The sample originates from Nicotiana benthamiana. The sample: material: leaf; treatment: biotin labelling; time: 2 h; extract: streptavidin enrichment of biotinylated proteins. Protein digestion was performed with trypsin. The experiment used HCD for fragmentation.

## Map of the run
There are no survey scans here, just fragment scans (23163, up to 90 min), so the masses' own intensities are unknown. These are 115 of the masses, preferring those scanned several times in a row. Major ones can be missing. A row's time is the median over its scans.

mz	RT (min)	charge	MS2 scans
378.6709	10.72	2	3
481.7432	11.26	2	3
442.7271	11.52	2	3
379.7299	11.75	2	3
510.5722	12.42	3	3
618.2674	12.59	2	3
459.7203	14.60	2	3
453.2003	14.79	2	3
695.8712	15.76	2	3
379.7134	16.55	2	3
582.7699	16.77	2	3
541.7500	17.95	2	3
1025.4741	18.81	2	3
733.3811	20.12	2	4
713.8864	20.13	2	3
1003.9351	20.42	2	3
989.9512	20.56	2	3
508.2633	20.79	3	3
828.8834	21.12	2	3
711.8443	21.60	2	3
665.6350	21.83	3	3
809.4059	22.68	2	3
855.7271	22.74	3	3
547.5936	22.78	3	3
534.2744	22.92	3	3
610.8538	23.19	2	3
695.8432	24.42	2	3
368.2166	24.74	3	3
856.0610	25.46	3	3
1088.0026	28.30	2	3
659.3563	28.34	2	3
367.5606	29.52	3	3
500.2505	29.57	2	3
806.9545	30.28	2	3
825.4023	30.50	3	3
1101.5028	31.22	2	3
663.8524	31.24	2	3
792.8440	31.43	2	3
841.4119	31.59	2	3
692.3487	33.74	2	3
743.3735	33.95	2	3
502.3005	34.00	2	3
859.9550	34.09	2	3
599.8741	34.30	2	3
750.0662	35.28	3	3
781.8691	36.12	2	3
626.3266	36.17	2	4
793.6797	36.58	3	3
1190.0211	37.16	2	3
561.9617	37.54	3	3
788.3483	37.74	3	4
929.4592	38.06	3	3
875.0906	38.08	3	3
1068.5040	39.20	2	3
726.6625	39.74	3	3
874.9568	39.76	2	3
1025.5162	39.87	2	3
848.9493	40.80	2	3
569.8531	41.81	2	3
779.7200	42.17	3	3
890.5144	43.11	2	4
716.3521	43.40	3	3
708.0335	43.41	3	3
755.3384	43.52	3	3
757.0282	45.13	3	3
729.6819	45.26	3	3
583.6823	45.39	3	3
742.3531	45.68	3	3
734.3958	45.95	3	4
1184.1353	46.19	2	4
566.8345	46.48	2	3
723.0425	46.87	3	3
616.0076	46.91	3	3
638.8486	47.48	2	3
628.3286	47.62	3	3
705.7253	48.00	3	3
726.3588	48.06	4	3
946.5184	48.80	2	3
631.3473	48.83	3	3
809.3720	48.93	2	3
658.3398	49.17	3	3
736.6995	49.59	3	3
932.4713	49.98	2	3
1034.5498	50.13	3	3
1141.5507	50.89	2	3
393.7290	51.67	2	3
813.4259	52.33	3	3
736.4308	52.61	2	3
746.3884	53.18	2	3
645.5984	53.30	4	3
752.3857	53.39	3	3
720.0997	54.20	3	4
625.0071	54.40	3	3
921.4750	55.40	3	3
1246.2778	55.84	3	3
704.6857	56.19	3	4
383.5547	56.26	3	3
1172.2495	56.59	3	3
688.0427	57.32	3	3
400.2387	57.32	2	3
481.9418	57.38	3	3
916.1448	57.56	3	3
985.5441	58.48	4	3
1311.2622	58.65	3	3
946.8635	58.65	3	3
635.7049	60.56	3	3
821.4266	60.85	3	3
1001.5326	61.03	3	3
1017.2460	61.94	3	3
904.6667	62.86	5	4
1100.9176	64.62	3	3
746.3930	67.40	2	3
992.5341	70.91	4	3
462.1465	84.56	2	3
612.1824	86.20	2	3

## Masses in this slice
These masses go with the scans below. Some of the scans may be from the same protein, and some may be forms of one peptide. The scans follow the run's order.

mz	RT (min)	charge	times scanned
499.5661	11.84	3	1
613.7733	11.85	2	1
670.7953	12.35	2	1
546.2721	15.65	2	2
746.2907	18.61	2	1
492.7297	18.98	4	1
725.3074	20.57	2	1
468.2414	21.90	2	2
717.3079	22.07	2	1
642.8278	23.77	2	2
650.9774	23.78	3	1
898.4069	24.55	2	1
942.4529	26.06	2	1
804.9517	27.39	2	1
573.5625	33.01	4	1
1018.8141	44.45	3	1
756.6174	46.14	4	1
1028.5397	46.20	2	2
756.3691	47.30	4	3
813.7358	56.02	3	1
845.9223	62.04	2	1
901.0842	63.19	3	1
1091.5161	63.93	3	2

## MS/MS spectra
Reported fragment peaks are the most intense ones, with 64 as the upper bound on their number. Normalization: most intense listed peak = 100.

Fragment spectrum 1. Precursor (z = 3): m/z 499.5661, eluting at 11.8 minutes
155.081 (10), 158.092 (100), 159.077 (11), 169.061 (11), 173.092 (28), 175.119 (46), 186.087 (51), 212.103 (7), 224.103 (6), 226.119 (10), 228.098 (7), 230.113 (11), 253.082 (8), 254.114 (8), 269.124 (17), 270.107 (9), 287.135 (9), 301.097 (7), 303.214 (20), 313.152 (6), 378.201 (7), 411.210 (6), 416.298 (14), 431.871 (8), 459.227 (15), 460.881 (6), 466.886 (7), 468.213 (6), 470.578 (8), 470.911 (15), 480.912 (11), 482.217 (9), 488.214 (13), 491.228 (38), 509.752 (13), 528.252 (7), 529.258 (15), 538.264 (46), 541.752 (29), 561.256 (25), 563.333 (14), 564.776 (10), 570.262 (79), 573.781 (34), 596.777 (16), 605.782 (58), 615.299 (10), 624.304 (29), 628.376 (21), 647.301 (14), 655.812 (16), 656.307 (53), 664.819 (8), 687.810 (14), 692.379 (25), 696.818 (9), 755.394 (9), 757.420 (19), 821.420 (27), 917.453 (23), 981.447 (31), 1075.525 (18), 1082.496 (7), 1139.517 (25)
Top hit: NATAGTC(cam)EEM(ox)IKR (almost certain)
Marked peaks: y1 = 175.119; y2 = 303.214; y3 = 416.298; y4 = 563.333; y5 = 692.379; y6 = 821.420; y6++ = 411.210; y7 = 981.447; y7++ = 491.228; y8 = 1082.496; y8++ = 541.752; y9 = 1139.517; y9++ = 570.262; y10++ = 605.782; y11++ = 656.307; b2 = 186.087; b3 = 287.135; y5-CH4SO = 628.376; y6-CH4SO = 757.420; y7-CH4SO = 917.453; y7-CH4SO++ = 459.227; y8-CH4SO++ = 509.752; y9-CH4SO = 1075.525; y9-CH4SO++ = 538.264; y9-H2O++ = 561.256; y10-CH4SO++ = 573.781; y10-H2O++ = 596.777; y11-CH4SO++ = 624.304; y11-H2O++ = 647.301; b2-NH3 = 169.061; b3-H2O = 269.124; b3-NH3 = 270.107; a2 = 158.092; int(AT-H2O) = 155.081; int(GT) = 159.077; int(AT) = 173.092; int(TAG-H2O) = 212.103; int(TAG) = 230.113

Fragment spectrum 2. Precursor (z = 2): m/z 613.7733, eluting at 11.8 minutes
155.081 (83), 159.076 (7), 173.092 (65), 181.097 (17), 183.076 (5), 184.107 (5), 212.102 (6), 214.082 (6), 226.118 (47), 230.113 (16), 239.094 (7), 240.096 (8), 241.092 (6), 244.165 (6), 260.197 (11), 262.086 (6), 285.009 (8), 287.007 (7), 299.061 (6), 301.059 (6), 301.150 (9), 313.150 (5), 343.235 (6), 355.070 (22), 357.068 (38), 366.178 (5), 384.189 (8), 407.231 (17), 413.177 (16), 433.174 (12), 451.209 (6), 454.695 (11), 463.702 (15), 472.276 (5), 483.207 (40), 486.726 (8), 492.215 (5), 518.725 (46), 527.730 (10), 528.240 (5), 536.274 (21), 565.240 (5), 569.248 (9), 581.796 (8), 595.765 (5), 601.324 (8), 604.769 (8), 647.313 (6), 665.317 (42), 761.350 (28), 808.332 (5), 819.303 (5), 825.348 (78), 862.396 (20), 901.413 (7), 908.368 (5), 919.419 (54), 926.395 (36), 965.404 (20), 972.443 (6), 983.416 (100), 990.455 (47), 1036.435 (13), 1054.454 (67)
Top hit: ATAGTC(cam)EEM(ox)IK (almost certain)
Marked peaks: y2 = 260.197; y3 = 407.231; y4 = 536.274; y5 = 665.317; y6 = 825.348; y6++ = 413.177; y7 = 926.395; y7++ = 463.702; y8 = 983.416; y8++ = 492.215; y9 = 1054.454; y9++ = 527.730; b2 = 173.092; b4 = 301.150; y3-CH4SO = 343.235; y4-CH4SO = 472.276; y5-H2O = 647.313; y6-CH4SO = 761.350; y7-CH4SO = 862.396; y7-H2O++ = 454.695; y8-CH4SO = 919.419; y8-H2O = 965.404; y8-H2O++ = 483.207; y9-CH4SO = 990.455; y9-H2O = 1036.435; y9-H2O++ = 518.725; y10-H2O++ = 569.248; b2-H2O = 155.081; b3-H2O = 226.118; b5-H2O = 384.189; precursor-H2O++ = 604.769; int(GT) = 159.076; int(TAG-H2O) = 212.102; int(TAG) = 230.113; int(TC(cam)) = 262.086

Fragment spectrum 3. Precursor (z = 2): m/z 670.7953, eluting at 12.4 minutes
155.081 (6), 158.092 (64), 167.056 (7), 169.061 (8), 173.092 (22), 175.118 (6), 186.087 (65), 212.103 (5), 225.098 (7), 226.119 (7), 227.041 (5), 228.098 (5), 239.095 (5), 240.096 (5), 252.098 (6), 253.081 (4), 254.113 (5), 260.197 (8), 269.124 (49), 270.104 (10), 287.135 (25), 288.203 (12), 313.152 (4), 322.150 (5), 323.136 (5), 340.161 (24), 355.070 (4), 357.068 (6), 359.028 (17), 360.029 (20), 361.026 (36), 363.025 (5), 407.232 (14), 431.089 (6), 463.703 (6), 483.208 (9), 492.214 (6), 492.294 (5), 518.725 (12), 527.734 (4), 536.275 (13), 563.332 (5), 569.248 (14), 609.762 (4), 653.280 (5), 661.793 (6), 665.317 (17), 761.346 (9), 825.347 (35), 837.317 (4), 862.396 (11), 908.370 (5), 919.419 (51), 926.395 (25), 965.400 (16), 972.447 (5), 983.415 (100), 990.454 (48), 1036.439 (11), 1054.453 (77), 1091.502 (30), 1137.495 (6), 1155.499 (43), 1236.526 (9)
Relative to scan 2, the neutral mass is about 114.04 Da heavier. Shared peaks include scan 2's y5, y6, y7, y7++, y8, y8++, y9 and y9++. Shifted by that mass: scan 2's b2 to 287.135 (b3 here).
Top hit: NATAGTC(cam)EEM(ox)IK (almost certain)
Marked peaks: y2 = 260.197; y3 = 407.232; y4 = 536.275; y5 = 665.317; y6 = 825.347; y7 = 926.395; y7++ = 463.703; y8 = 983.415; y8++ = 492.214; y9 = 1054.453; y9++ = 527.734; y10 = 1155.499; b2 = 186.087; b3 = 287.135; y6-CH4SO = 761.346; y7-CH4SO = 862.396; y8-CH4SO = 919.419; y8-H2O = 965.400; y8-H2O++ = 483.208; y9-CH4SO = 990.454; y9-H2O = 1036.439; y9-H2O++ = 518.725; y10-CH4SO = 1091.502; y10-H2O = 1137.495; y10-H2O++ = 569.248; b2-NH3 = 169.061; b3-H2O = 269.124; b4-H2O = 340.161; a2 = 158.092; precursor-H2O++ = 661.793; int(AT-H2O) = 155.081; int(AT) = 173.092

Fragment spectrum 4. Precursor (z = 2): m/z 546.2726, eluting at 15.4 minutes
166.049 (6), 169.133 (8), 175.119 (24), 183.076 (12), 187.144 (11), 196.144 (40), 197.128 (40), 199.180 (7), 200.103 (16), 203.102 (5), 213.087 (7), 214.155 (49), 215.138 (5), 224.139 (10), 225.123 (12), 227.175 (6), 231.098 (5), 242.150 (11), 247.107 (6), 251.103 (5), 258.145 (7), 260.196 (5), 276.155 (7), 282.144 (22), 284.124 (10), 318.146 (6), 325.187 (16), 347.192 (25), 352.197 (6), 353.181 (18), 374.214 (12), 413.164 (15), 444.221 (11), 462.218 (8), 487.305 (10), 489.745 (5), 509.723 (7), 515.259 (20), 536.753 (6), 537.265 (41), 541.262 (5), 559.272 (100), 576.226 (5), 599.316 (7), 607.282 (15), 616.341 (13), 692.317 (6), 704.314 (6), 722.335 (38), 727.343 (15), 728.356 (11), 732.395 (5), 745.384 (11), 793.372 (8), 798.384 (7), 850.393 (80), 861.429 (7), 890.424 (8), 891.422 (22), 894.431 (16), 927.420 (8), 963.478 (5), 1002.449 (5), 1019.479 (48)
Top hit: QIGAYPDAEK (almost certain)
Marked peaks: y2 = 276.155; y3 = 347.192; y4 = 462.218; y5 = 559.272; y6 = 722.335; y7 = 793.372; y8 = 850.393; y9 = 963.478; b2 = 242.150; y2-H2O = 258.145; y5-H2O = 541.262; b2-H2O = 224.139; b2-NH3 = 225.123; b3-NH3 = 282.144; b4-H2O = 352.197; b4-NH3 = 353.181; b5-H2O = 515.259; b7-H2O = 727.343; b8-H2O = 798.384; b9-H2O = 927.420; a2 = 214.155; precursor-H2O++ = 537.265; int(PD) = 213.087; int(PDA) = 284.124; int(PDAE) = 413.164

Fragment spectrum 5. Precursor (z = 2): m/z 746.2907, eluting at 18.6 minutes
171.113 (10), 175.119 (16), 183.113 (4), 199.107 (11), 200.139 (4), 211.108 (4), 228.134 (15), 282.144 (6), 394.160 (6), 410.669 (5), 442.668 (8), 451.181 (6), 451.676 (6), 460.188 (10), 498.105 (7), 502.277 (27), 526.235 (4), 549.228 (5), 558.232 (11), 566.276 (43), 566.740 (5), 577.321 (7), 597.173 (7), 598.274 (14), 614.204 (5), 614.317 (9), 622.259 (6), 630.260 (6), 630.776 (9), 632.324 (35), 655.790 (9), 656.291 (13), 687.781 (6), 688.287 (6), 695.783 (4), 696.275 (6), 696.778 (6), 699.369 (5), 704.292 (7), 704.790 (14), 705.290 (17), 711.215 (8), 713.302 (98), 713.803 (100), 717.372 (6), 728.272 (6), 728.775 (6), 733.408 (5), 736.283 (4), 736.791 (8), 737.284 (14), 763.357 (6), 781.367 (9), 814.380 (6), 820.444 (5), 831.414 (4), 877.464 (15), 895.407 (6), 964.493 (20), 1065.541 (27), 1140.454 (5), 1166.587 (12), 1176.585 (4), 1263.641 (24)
Top hit: DDENVNSQPFM(ox)R plus an aluminium ion in place of three protons (+23.958 Da), site not determined (about even)
Marked peaks: y1 = 175.119; y4 = 566.276; y6 = 781.367; y7 = 895.407; b4 = 498.105; b5 = 597.173; b6 = 711.215; y4-CH4SO = 502.277; y6-CH4SO = 717.372; y6-H2O = 763.357; y7-CH4SO = 831.414; y10-H2O++ = 622.259; precursor-H2O++ = 737.284

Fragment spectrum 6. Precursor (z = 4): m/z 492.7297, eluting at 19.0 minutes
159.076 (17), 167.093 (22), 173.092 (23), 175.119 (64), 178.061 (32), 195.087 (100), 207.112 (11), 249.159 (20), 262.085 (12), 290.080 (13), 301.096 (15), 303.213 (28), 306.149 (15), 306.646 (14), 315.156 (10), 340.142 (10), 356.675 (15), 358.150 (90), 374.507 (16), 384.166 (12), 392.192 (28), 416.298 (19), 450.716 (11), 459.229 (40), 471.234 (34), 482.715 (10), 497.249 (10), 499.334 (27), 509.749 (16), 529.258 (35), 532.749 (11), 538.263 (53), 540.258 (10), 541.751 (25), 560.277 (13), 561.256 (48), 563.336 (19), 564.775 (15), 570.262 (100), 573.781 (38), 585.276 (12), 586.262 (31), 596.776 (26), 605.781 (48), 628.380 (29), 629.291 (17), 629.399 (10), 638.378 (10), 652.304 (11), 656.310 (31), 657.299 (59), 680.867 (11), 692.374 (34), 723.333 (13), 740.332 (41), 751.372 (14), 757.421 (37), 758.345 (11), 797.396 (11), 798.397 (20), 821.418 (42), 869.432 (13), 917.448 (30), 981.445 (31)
Compared with scan 1, the neutral mass is about 471.21 Da heavier. The peaks in common include scan 1's y4, y5, y6, y7, y8++, y9++, y10++ and y11++. Moved by the same mass: that scan's b2 to 657.299 (b6 here), b3 to 758.345 (b7 here).
Top hit: GHYLN(deam)ATAGTC(cam)EEM(ox)IKR (highly likely)
Marked peaks: y1 = 175.119; y2 = 303.213; y3 = 416.298; y4 = 563.336; y5 = 692.374; y6 = 821.418; y7 = 981.445; y8++ = 541.751; y9++ = 570.262; y10++ = 605.781; y11++ = 656.310; b2 = 195.087; b3 = 358.150; b4 = 471.234; b5 = 586.262; b6 = 657.299; b7 = 758.345; y4-CH4SO = 499.334; y5-CH4SO = 628.380; y6-CH4SO = 757.421; y7-CH4SO = 917.448; y7-NH3++ = 482.715; y8-CH4SO++ = 509.749; y8-H2O++ = 532.749; y9-CH4SO++ = 538.263; y9-H2O++ = 561.256; y10-CH4SO++ = 573.781; y10-H2O++ = 596.776; b3-H2O = 340.142; b7-H2O = 740.332; a2 = 167.093; int(GT) = 159.076; int(AT) = 173.092; int(TC(cam)) = 262.085; int(C(cam)E) = 290.080

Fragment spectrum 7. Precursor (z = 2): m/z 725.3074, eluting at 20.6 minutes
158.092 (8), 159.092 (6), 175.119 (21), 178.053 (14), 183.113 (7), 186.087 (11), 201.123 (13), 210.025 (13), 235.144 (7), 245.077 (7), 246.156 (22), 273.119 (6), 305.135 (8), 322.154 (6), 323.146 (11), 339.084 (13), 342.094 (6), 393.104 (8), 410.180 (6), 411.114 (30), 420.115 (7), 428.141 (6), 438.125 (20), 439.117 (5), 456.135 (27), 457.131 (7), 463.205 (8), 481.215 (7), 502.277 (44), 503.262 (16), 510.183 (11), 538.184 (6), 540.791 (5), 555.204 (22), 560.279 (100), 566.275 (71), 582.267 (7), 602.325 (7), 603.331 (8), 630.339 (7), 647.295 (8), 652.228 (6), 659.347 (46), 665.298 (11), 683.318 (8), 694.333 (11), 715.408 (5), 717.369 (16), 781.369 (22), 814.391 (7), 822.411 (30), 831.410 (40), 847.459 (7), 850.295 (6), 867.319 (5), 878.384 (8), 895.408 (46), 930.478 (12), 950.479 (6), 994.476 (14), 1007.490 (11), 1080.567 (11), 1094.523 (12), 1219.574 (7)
Top hit: D(-h2o)DENVNSQPFM(ox)R (about even) / DD(-h2o)ENVNSQPFM(ox)R (about even) / DDE(-h2o)NVNSQPFM(ox)R (less likely)
The peaks do not settle the modification site.
Marked peaks (top candidate): y1 = 175.119; y2 = 322.154; y4 = 566.275; y5 = 694.333; y6 = 781.369; y7 = 895.408; y8 = 994.476; b3 = 342.094; b4 = 456.135; b5 = 555.204; y1-NH3 = 158.092; y4-CH4SO = 502.277; y5-CH4SO = 630.339; y6-CH4SO = 717.369; y7-CH4SO = 831.410; y7-NH3 = 878.384; y8-CH4SO = 930.478; b4-H2O = 438.125; a4 = 428.141

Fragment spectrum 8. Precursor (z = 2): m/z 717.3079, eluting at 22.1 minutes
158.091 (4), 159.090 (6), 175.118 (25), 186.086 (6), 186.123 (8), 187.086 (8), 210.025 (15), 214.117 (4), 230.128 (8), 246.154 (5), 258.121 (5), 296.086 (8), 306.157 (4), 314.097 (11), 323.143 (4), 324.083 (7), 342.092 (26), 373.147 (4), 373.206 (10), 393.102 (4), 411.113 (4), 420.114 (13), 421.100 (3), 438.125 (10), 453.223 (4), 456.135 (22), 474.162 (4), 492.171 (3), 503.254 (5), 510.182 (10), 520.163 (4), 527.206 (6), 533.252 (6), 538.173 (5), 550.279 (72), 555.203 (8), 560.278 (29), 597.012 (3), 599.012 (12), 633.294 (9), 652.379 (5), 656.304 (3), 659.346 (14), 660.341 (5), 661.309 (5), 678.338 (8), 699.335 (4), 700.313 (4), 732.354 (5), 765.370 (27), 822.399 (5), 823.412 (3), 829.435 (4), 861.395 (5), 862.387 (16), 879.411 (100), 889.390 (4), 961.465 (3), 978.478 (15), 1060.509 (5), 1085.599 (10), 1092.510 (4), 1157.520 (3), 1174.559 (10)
Top hit: D(-h2o)DENVNSQPFMR (about even) / DD(-h2o)ENVNSQPFMR (about even) / DDE(-h2o)NVNSQPFMR (less likely)
The peaks do not settle the modification site.
Marked peaks (top candidate): y1 = 175.118; y2 = 306.157; y3 = 453.223; y4 = 550.279; y5 = 678.338; y6 = 765.370; y7 = 879.411; y8 = 978.478; b3 = 342.092; b4 = 456.135; b5 = 555.203; y1-NH3 = 158.091; y4-NH3 = 533.252; y5-NH3 = 661.309; y7-H2O = 861.395; y7-NH3 = 862.387; b3-H2O = 324.083; b4-H2O = 438.125; b5-NH3 = 538.173; a3 = 314.097; a5 = 527.206; int(NV-CO) = 186.123; int(NV) = 214.117

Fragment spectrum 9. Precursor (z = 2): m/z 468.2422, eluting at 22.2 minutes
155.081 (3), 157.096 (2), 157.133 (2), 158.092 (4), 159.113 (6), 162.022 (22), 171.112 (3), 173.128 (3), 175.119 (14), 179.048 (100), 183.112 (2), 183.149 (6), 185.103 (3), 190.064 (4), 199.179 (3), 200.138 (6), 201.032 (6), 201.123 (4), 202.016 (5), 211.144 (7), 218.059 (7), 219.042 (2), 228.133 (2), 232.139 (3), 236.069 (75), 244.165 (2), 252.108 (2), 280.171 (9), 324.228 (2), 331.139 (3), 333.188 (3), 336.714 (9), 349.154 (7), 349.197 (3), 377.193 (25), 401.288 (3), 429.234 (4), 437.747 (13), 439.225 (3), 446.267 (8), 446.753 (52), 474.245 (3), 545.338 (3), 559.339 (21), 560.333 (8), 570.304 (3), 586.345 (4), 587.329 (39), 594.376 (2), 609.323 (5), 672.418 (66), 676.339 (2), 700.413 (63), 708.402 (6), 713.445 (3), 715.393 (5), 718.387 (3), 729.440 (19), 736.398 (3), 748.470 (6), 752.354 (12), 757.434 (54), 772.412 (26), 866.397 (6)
Top hit: YGRPLLGC(cam) (almost certain)
Marked peaks: y1 = 179.048; y2 = 236.069; y3 = 349.154; y6 = 715.393; y7 = 772.412; b3 = 377.193; b4 = 474.245; b5 = 587.329; b6 = 700.413; b7 = 757.434; y2-H2O = 218.059; b5-NH3 = 570.304; a3 = 349.197; a6 = 672.418; a7 = 729.440; int(LG) = 171.112; int(PL-CO) = 183.149; int(PL) = 211.144; int(PLL) = 324.228

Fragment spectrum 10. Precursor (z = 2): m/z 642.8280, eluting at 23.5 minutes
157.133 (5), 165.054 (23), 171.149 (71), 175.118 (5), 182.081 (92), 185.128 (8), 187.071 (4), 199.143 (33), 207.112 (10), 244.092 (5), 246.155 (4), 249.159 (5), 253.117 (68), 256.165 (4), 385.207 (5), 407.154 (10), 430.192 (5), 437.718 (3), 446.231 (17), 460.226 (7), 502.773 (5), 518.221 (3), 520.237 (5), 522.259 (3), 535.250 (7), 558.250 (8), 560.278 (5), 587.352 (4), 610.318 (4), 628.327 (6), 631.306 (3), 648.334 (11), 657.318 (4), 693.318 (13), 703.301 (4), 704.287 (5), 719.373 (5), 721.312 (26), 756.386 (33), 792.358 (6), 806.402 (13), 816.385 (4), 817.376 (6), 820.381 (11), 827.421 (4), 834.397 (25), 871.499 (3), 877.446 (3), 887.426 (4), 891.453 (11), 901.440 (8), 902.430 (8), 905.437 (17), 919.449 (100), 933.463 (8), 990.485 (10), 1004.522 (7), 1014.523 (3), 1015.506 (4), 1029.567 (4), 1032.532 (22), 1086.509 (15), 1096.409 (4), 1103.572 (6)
Top hit: VVGEKDQYIAY (almost certain)
Marked peaks: y1 = 182.081; y2 = 253.117; y5 = 657.318; y9 = 1086.509; b2 = 199.143; b3 = 256.165; b4 = 385.207; b6 = 628.327; b7 = 756.386; b8 = 919.449; b8++ = 460.226; b9 = 1032.532; b10 = 1103.572; b6-H2O = 610.318; b8-H2O = 901.440; b8-NH3 = 902.430; b9-H2O = 1014.523; b9-NH3 = 1015.506; a2 = 171.149; a8 = 891.453; int(IA-CO) = 157.133; int(IA) = 185.128; int(GE) = 187.071; int(DQ) = 244.092; int(DQY) = 407.154; int(GEKD) = 430.192; int(DQYI) = 520.237; int(KDQY) = 535.250

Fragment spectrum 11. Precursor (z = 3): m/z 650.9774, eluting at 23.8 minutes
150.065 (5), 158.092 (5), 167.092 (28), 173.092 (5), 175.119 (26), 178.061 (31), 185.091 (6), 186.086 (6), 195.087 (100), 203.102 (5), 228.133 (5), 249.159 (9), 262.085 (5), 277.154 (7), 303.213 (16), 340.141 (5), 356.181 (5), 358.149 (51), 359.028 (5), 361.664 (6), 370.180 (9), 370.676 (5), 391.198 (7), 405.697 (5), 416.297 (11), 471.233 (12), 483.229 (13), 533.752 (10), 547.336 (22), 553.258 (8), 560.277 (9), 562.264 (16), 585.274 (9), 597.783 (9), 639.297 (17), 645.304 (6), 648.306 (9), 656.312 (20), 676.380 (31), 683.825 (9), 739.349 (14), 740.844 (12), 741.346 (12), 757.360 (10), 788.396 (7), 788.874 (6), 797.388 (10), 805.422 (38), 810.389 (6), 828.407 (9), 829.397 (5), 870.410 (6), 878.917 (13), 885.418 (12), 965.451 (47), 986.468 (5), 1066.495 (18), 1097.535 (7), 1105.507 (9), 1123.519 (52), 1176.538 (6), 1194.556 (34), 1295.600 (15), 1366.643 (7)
Relative to scan 6, the neutral mass is about 16.98 Da lighter. Recurring here: scan 6's b2, b3, b4, y1, y2 and y3.
Top hit: GHYLNATAGTC(cam)EEMIKR (almost certain)
Marked peaks: y1 = 175.119; y2 = 303.213; y3 = 416.297; y4 = 547.336; y5 = 676.380; y6 = 805.422; y7 = 965.451; y7++ = 483.229; y8 = 1066.495; y8++ = 533.752; y9 = 1123.519; y9++ = 562.264; y10 = 1194.556; y10++ = 597.783; y11 = 1295.600; y11++ = 648.306; y12 = 1366.643; y12++ = 683.825; y13++ = 740.844; y14++ = 797.388; y15++ = 878.917; b2 = 195.087; b3 = 358.149; b4 = 471.233; b5 = 585.274; b6 = 656.312; b7 = 757.360; b9 = 885.418; b10 = 986.468; y1-NH3 = 158.092; y6-NH3 = 788.396; y9-H2O = 1105.507; y9-H2O++ = 553.258; y10-H2O = 1176.538; y14-NH3++ = 788.874; y15-NH3++ = 870.410; b3-H2O = 340.141; b7-H2O = 739.349; b7-H2O++ = 370.180; b8-H2O = 810.389; b8-H2O++ = 405.697; a2 = 167.092; precursor-NH3+++ = 645.304; int(AT) = 173.092; int(NA) = 186.086; int(LN) = 228.133; int(YL-CO) = 249.159; int(TC(cam)) = 262.085; int(YL) = 277.154; int(YLN) = 391.198; y13++ isotope = 741.346

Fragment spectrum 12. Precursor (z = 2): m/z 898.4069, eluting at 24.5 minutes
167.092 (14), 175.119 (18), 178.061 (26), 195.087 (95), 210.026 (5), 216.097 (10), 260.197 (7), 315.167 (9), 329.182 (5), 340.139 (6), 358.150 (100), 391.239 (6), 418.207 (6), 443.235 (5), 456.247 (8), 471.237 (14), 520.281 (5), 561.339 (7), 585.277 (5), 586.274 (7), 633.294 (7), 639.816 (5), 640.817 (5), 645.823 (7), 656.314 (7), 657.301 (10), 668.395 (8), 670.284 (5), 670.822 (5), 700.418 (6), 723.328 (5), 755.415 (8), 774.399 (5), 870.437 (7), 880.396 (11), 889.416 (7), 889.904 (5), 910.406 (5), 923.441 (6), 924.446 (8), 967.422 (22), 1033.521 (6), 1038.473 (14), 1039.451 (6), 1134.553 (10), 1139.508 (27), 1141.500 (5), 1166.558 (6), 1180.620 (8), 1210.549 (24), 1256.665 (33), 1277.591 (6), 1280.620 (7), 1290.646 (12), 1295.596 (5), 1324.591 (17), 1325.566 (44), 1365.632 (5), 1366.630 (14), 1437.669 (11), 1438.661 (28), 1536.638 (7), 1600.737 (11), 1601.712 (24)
Top hit: GHYLNATAGTC(cam)EEMIK selected as M+1 (more likely than not) / GHYLN(deam)ATAGTC(cam)EEMIK (less likely)
Deamidation and a 13C precursor both add about 1 Da.
Marked peaks (top candidate): y2 = 260.197; y3 = 391.239; y4 = 520.281; y7 = 910.406; y8 = 967.422; y9 = 1038.473; y10 = 1139.508; y11 = 1210.549; y12 = 1324.591; y13 = 1437.669; y14 = 1600.737; b2 = 195.087; b3 = 358.150; b4 = 471.237; b5 = 585.277; b6 = 656.314; b3-H2O = 340.139; a2 = 167.092; y13 isotope = 1438.661

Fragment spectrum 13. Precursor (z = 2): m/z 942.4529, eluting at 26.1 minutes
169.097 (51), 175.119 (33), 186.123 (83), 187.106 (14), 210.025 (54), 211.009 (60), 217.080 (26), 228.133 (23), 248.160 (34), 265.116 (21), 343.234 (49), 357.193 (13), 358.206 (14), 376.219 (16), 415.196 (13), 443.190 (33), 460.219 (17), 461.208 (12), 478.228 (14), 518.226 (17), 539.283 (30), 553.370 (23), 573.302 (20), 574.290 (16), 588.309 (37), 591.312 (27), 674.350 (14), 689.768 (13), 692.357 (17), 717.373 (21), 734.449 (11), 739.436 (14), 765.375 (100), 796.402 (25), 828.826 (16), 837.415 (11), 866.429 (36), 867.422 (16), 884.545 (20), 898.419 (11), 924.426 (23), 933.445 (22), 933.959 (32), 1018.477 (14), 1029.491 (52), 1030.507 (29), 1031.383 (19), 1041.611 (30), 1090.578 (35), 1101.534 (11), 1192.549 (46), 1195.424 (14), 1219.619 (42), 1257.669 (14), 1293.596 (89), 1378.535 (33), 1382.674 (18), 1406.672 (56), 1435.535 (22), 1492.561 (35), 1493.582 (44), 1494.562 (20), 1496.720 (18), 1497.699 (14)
Top hit: EYK(cam)LTYYTPEYQTK (more likely than not) / (cam)-EYKLTYYTPEYQTK (less likely)
The peaks do not settle the modification site.
Marked peaks (top candidate): y2 = 248.160; y3 = 376.219; y4 = 539.283; y6 = 765.375; y7 = 866.429; y8 = 1029.491; y9 = 1192.549; y10 = 1293.596; y11 = 1406.672; y12++ = 796.402; b3 = 478.228; b4 = 591.312; b5 = 692.357; b7 = 1018.477; y3-H2O = 358.206; b3-H2O = 460.219; b3-NH3 = 461.208; b4-H2O = 573.302; b4-NH3 = 574.290; b5-H2O = 674.350; b6-H2O = 837.415; b8-H2O = 1101.534; a2 = 265.116; precursor-H2O++ = 933.445; int(PEYQ) = 518.226

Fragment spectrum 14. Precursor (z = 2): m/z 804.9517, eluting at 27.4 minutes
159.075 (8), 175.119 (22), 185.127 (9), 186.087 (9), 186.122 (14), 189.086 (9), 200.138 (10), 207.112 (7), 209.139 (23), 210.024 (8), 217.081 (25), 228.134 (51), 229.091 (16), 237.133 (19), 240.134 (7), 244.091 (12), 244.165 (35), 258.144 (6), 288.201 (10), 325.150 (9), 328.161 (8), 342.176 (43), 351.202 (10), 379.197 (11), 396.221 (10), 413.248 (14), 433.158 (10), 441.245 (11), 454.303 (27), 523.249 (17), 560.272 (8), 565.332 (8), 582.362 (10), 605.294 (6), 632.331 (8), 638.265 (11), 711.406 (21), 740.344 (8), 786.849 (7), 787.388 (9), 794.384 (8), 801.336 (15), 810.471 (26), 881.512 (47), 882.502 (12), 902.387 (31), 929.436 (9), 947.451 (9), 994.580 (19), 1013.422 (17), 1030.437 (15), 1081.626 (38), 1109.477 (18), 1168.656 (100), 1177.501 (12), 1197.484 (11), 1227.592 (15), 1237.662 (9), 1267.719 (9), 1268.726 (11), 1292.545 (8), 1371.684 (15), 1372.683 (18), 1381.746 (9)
Top hit: LNNVSSLAVEQPLPK (almost certain)
Marked peaks: y2 = 244.165; y4 = 454.303; y5 = 582.362; y6 = 711.406; y7 = 810.471; y8 = 881.512; y9 = 994.580; y10 = 1081.626; y11 = 1168.656; y12 = 1267.719; b2 = 228.134; b3 = 342.176; b4 = 441.245; y5-NH3 = 565.332; b3-NH3 = 325.150; a2 = 200.138; a4 = 413.248; int(LA) = 185.127; int(NN) = 229.091; int(NNV) = 328.161; y12 isotope = 1268.726

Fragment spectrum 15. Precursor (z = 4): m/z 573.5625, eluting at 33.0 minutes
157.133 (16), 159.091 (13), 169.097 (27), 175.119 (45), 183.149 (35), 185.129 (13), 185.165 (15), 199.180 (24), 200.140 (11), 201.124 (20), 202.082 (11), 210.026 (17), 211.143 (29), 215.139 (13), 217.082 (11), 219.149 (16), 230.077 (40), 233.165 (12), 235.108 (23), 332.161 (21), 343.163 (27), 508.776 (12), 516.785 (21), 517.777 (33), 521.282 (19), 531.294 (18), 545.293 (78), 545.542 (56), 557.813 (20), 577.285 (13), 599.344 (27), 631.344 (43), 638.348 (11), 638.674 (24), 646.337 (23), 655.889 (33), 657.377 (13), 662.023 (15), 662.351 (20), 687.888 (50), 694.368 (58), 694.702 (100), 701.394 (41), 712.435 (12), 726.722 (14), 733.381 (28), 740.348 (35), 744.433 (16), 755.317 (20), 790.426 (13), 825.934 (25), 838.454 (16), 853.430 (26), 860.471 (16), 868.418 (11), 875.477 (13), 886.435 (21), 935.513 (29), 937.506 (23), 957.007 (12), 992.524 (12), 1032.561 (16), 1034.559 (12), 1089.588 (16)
Top hit: IPPAYVK(cam)TFQGPPHGIQVER (highly likely)
Marked peaks: y1 = 175.119; y4 = 531.294; y6 = 701.394; y7 = 838.454; y8 = 935.513; y9 = 1032.561; y9++ = 516.785; y10 = 1089.588; y10++ = 545.293; y13++ = 733.381; y14++ = 825.934; y15++ = 875.477; y16++ = 957.007; y16+++ = 638.348; y17++ = 992.524; y17+++ = 662.023; y18+++ = 694.368; y19+++ = 726.722; b2 = 211.143; a2 = 183.149; int(PAY) = 332.161; y18+++ isotope = 694.702

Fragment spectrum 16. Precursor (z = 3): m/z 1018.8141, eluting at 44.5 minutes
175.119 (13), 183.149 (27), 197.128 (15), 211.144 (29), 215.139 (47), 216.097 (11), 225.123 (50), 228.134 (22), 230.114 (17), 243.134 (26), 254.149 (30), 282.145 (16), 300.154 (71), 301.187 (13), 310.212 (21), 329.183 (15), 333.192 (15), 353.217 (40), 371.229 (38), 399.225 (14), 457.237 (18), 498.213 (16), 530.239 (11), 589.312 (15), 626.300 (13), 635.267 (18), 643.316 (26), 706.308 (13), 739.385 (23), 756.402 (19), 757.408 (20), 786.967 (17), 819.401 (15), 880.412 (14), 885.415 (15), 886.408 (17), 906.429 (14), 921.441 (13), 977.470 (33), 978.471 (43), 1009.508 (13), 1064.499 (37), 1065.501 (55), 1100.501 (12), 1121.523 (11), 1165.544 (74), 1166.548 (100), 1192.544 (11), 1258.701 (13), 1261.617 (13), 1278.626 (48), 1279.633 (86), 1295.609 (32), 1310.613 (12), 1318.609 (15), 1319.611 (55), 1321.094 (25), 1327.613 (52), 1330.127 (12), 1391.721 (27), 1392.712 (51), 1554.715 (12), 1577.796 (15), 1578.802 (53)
Top hit: ELGVPIVM(ox)H(ox)DYLTGGFTANTSLAHYC(cam)R (about even)
Marked peaks: y1 = 175.119; y3 = 498.213; y4 = 635.267; y5 = 706.308; y6 = 819.401; y7 = 906.429; y9 = 1121.523; y10 = 1192.544; y14 = 1554.715; y19++ = 1100.501; b2 = 243.134; b3 = 300.154; b4 = 399.225; y23-H2O++ = 1319.611; b2-H2O = 225.123; b3-H2O = 282.145; b22-NH3++ = 1166.548; a2 = 215.139; a4 = 371.229; int(TGG) = 216.097; int(GVP) = 254.149; int(VPI) = 310.212; int(LTGG) = 329.183

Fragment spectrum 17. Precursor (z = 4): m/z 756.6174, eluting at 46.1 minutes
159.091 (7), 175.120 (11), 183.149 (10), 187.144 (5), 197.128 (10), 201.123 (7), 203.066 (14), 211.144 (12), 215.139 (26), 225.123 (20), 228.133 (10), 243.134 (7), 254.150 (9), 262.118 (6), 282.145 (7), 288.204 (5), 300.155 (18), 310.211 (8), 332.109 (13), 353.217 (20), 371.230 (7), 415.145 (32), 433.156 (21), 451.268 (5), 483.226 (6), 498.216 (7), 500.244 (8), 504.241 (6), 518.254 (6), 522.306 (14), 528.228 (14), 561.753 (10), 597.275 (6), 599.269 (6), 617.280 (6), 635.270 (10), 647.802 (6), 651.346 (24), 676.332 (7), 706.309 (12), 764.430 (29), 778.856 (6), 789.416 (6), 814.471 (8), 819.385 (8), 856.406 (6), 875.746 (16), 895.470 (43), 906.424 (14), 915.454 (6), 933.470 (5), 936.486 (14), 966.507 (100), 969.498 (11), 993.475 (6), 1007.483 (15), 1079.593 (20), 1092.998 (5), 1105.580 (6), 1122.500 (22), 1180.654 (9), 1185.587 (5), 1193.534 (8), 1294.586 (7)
Top hit: ELGVPIVMHDYLTGGFTAN(deam)TSLAHYC(cam)R (almost certain)
Marked peaks: y1 = 175.120; y3 = 498.216; y4 = 635.270; y5 = 706.309; y6 = 819.385; y7 = 906.424; y8 = 1007.483; y8++ = 504.241; y9 = 1122.500; y9++ = 561.753; y10 = 1193.534; y10++ = 597.275; y11 = 1294.586; y11++ = 647.802; y19++ = 1092.998; y23+++ = 875.746; b2 = 243.134; b3 = 300.155; b2-H2O = 225.123; b3-H2O = 282.145; a2 = 215.139; int(GVP) = 254.150; int(GGF) = 262.118; int(VPI) = 310.211

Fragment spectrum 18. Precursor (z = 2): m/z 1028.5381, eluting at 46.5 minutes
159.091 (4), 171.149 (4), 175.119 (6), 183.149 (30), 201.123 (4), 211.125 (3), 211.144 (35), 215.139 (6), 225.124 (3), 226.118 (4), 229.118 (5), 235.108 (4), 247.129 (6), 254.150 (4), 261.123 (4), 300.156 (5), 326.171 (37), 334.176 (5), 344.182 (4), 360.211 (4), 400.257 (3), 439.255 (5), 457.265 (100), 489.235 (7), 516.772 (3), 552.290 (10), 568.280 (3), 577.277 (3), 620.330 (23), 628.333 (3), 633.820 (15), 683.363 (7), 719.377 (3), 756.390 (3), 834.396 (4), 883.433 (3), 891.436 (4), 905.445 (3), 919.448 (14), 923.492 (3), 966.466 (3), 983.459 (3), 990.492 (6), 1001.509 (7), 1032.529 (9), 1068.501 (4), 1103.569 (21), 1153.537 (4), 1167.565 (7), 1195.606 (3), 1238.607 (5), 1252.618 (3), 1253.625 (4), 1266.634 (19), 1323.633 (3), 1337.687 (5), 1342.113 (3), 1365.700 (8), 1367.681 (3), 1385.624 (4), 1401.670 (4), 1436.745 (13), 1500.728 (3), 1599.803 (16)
Compared with scan 10, the neutral mass is about 771.42 Da heavier. Shared peaks include scan 10's b6, b7, b8, b9 and b10.
Top hit: VVGEKDQYIAYVAYPLDL (almost certain)
Marked peaks: y2 = 247.129; y3 = 360.211; y4 = 457.265; y5 = 620.330; b6 = 628.333; b7 = 756.390; b8 = 919.448; b9 = 1032.529; b9++ = 516.772; b10 = 1103.569; b10++ = 552.290; b11 = 1266.634; b11++ = 633.820; b12 = 1365.700; b12++ = 683.363; b13 = 1436.745; b14 = 1599.803; y2-H2O = 229.118; y4-H2O = 439.255; a2 = 171.149; int(PL-CO) = 183.149; int(PL) = 211.144; int(AY) = 235.108; int(YP) = 261.123; int(PLD) = 326.171; int(AYV) = 334.176; int(YPLD) = 489.235

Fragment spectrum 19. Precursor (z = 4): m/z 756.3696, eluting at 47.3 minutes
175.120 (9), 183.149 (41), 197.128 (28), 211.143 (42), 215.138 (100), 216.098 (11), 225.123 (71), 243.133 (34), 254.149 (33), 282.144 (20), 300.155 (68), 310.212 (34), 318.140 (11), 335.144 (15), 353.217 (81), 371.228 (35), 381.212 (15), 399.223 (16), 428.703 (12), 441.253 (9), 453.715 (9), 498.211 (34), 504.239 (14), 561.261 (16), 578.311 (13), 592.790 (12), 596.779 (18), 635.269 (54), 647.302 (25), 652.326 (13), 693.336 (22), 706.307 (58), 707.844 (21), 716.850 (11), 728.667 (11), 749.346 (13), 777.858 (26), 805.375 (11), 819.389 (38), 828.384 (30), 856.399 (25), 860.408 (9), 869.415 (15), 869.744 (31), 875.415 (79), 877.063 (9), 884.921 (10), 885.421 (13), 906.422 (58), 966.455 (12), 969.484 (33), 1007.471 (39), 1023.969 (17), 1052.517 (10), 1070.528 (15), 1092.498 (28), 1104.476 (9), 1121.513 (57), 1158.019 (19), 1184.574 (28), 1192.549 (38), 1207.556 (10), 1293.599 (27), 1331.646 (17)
Against scan 17, this peptide measures about 0.99 Da lighter. Shared peaks include that scan's y1, y3, y4, y5, y6, y7, y8 and y8++. Moved by the same mass, divided by the ion's charge: that scan's y9 to 1121.513, y9++ to 561.261, y10 to 1192.549, y10++ to 596.779, y11 to 1293.599.
Top hit: ELGVPIVMHDYLTGGFTANTSLAHYC(cam)R (almost certain)
Marked peaks: y1 = 175.120; y3 = 498.211; y4 = 635.269; y4++ = 318.140; y5 = 706.307; y6 = 819.389; y7 = 906.422; y7++ = 453.715; y8 = 1007.471; y8++ = 504.239; y9 = 1121.513; y9++ = 561.261; y10 = 1192.549; y10++ = 596.779; y11 = 1293.599; y11++ = 647.302; y13++ = 749.346; y14++ = 777.858; y15++ = 828.384; y16++ = 884.921; y17++ = 966.455; y18++ = 1023.969; y19++ = 1092.498; y19+++ = 728.667; y20++ = 1158.019; y21++ = 1207.556; y21+++ = 805.375; y23+++ = 875.415; b2 = 243.133; b3 = 300.155; b4 = 399.223; b2-H2O = 225.123; b3-H2O = 282.144; b4-H2O = 381.212; a2 = 215.138; a4 = 371.228; int(PI-CO) = 183.149; int(VP) = 197.128; int(PI) = 211.143; int(NT) = 216.098; int(GVP) = 254.149; int(VPI) = 310.212; int(PIVM) = 441.253; int(PIVMH) = 578.311; int(PIVMHD) = 693.336; y16++ isotope = 885.421

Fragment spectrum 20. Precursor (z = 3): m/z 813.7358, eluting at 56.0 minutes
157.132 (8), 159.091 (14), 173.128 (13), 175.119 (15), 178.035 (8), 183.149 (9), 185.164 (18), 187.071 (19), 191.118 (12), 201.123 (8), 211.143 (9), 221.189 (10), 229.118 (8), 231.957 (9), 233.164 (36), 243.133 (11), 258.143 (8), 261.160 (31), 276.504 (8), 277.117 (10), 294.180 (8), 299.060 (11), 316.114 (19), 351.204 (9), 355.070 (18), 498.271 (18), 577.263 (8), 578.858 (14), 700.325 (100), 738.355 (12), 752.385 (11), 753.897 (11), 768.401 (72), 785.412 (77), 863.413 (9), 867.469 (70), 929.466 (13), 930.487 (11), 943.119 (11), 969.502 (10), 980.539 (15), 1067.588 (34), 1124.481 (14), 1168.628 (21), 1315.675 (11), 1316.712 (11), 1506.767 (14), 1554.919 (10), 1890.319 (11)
Top hit: LFEEGSVTNM(ox)FTSIVGNVFGFK (almost certain)
Marked peaks: y2 = 294.180; y3 = 351.204; y4 = 498.271; y7 = 768.401; y8 = 867.469; y9 = 980.539; y10 = 1067.588; y11 = 1168.628; b2 = 261.160; b8 = 863.413; b10 = 1124.481; a2 = 233.164; int(EEG) = 316.114

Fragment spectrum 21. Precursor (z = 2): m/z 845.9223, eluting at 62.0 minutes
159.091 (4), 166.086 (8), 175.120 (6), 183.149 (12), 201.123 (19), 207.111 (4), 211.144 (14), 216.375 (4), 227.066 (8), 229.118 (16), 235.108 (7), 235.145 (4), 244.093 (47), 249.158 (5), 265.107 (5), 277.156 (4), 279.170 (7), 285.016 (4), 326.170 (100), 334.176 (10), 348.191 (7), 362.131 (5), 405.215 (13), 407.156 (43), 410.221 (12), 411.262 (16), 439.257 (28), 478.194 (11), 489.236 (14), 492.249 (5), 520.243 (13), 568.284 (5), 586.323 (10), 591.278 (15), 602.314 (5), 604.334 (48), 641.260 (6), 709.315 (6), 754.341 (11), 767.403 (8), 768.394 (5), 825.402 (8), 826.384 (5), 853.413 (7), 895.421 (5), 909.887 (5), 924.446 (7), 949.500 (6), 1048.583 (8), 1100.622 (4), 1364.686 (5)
Top hit: DQYIAYVAYPLDLF (almost certain)
Marked peaks: y1 = 166.086; y2 = 279.170; y5 = 604.334; y6 = 767.403; b2 = 244.093; b3 = 407.156; b4 = 520.243; b5 = 591.278; b6 = 754.341; b7 = 853.413; b8 = 924.446; y5-H2O = 586.323; b2-NH3 = 227.066; a4 = 492.249; int(PLD) = 326.170; int(AYV) = 334.176; int(YIA) = 348.191; int(QYI) = 405.215; int(PLDL) = 439.257; int(YPLD) = 489.236

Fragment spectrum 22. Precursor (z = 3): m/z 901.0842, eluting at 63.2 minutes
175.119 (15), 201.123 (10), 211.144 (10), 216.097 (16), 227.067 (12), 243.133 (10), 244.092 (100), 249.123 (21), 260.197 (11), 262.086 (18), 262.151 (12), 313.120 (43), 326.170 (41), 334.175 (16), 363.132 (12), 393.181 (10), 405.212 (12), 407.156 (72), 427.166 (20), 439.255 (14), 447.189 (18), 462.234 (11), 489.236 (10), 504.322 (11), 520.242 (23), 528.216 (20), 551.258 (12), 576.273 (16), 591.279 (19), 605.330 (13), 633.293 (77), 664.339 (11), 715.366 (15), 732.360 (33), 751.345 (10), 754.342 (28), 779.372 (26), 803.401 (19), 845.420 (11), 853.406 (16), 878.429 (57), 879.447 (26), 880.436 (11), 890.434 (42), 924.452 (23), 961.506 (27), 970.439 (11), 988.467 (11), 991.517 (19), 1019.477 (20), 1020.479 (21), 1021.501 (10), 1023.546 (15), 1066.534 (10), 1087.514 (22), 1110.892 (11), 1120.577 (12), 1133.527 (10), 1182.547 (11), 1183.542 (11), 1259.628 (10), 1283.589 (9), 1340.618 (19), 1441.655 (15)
Relative to scan 21, the neutral mass is about 1010.40 Da heavier. Recurring here: scan 21's b2, b3, b4, b5, b6, b7 and b8.
Top hit: DQYIAYVAYPLDLFEEGSVTNM(ox)F (almost certain)
Marked peaks: y2 = 313.120; y3 = 427.166; y4 = 528.216; b2 = 244.092; b3 = 407.156; b4 = 520.242; b5 = 591.279; b6 = 754.342; b7 = 853.406; b8 = 924.452; b9 = 1087.514; y2-CH4SO = 249.123; b2-NH3 = 227.067; a2 = 216.097; int(PLD) = 326.170; int(AYV) = 334.175; int(TNM(ox)) = 363.132; int(QYI) = 405.212; int(PLDL) = 439.255; int(YPLD) = 489.236; int(PLDLFE) = 715.366

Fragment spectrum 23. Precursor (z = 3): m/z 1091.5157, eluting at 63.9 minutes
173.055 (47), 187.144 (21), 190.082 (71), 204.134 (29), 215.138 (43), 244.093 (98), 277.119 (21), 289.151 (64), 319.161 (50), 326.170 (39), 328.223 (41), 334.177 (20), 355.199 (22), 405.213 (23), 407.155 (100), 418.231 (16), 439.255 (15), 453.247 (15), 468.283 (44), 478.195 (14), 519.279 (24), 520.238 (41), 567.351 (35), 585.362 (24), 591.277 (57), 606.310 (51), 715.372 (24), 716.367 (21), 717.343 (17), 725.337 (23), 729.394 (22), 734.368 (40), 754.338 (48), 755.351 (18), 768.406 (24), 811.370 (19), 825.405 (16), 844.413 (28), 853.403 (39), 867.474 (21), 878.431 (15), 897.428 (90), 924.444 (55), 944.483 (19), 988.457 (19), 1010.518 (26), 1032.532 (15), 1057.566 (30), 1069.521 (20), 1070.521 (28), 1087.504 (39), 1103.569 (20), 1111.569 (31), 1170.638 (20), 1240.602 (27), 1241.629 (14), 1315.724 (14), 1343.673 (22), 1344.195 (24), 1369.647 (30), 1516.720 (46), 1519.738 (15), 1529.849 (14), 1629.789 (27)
Against scan 22, this peptide measures about 571.29 Da heavier. Shared peaks include scan 22's b2, b3, b4, b5, b6, b7, b8 and b9.
Top hit: DQYIAYVAYPLDLFEEGSVTNM(ox)FTSIVGN (highly likely)
Marked peaks: y2 = 190.082; y3 = 289.151; b2 = 244.093; b3 = 407.155; b4 = 520.238; b5 = 591.277; b6 = 754.338; b7 = 853.403; b8 = 924.444; b9 = 1087.504; y2-NH3 = 173.055; int(PLD) = 326.170; int(AYV) = 334.177; int(QYI) = 405.213; int(PLDL) = 439.255

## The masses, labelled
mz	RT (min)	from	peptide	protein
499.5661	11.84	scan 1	NATAGTC(cam)EEM(ox)IKR	rbcL
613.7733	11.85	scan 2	ATAGTC(cam)EEM(ox)IK	rbcL
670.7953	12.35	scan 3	NATAGTC(cam)EEM(ox)IK	rbcL
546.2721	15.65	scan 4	QIGAYPDAEK	60S ribosomal protein L4-1-like (A0A1U7YQQ1)
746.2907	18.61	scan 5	DDENVNSQPFM(ox)R, carrying an aluminium ion in place of three protons (+23.958 Da) at an undetermined site (only a guess)	rbcL, if the peptide is right
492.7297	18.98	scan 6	GHYLN(deam)ATAGTC(cam)EEM(ox)IKR	rbcL
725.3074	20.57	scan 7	D(-h2o)DENVNSQPFM(ox)R (site uncertain)	rbcL
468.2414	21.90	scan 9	YGRPLLGC(cam)	rbcL
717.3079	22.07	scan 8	D(-h2o)DENVNSQPFMR (site uncertain)	rbcL
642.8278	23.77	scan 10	VVGEKDQYIAY	rbcL
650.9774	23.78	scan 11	GHYLNATAGTC(cam)EEMIKR	rbcL
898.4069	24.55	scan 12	GHYLNATAGTC(cam)EEMIK selected as M+1 (uncertain)	rbcL
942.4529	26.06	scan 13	EYK(cam)LTYYTPEYQTK (uncertain)	rbcL, if the peptide is right
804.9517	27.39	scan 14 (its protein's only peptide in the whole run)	LNNVSSLAVEQPLPK	Sucrose transport protein-like (A0A1U7WK49) (rests on one peptide)
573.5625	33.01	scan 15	IPPAYVK(cam)TFQGPPHGIQVER	rbcL
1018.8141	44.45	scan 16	ELGVPIVM(ox)H(ox)DYLTGGFTANTSLAHYC(cam)R (uncertain)	rbcL, if the peptide is right
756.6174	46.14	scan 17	ELGVPIVMHDYLTGGFTAN(deam)TSLAHYC(cam)R	rbcL
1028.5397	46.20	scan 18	VVGEKDQYIAYVAYPLDL	rbcL
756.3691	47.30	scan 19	ELGVPIVMHDYLTGGFTANTSLAHYC(cam)R	rbcL
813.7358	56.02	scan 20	LFEEGSVTNM(ox)FTSIVGNVFGFK	rbcL
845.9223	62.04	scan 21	DQYIAYVAYPLDLF	rbcL
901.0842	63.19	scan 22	DQYIAYVAYPLDLFEEGSVTNM(ox)F	rbcL
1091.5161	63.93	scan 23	DQYIAYVAYPLDLFEEGSVTNM(ox)FTSIVGN	rbcL

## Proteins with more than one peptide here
- Scans 1, 2, 3, 6, 7, 8, 9, 10, 11, 12, 15, 17, 18, 19, 20, 21, 22 and 23: 15 peptides of Ribulose bisphosphate carboxylase large chain (rbcL, Q3C1J4, Nicotiana sylvestris). These scans cover residues 90-128, 140-159, 165-172, 202-213, 237-253 and 259-285 of its 477 residues. Scans 5, 13 and 16 may belong here too.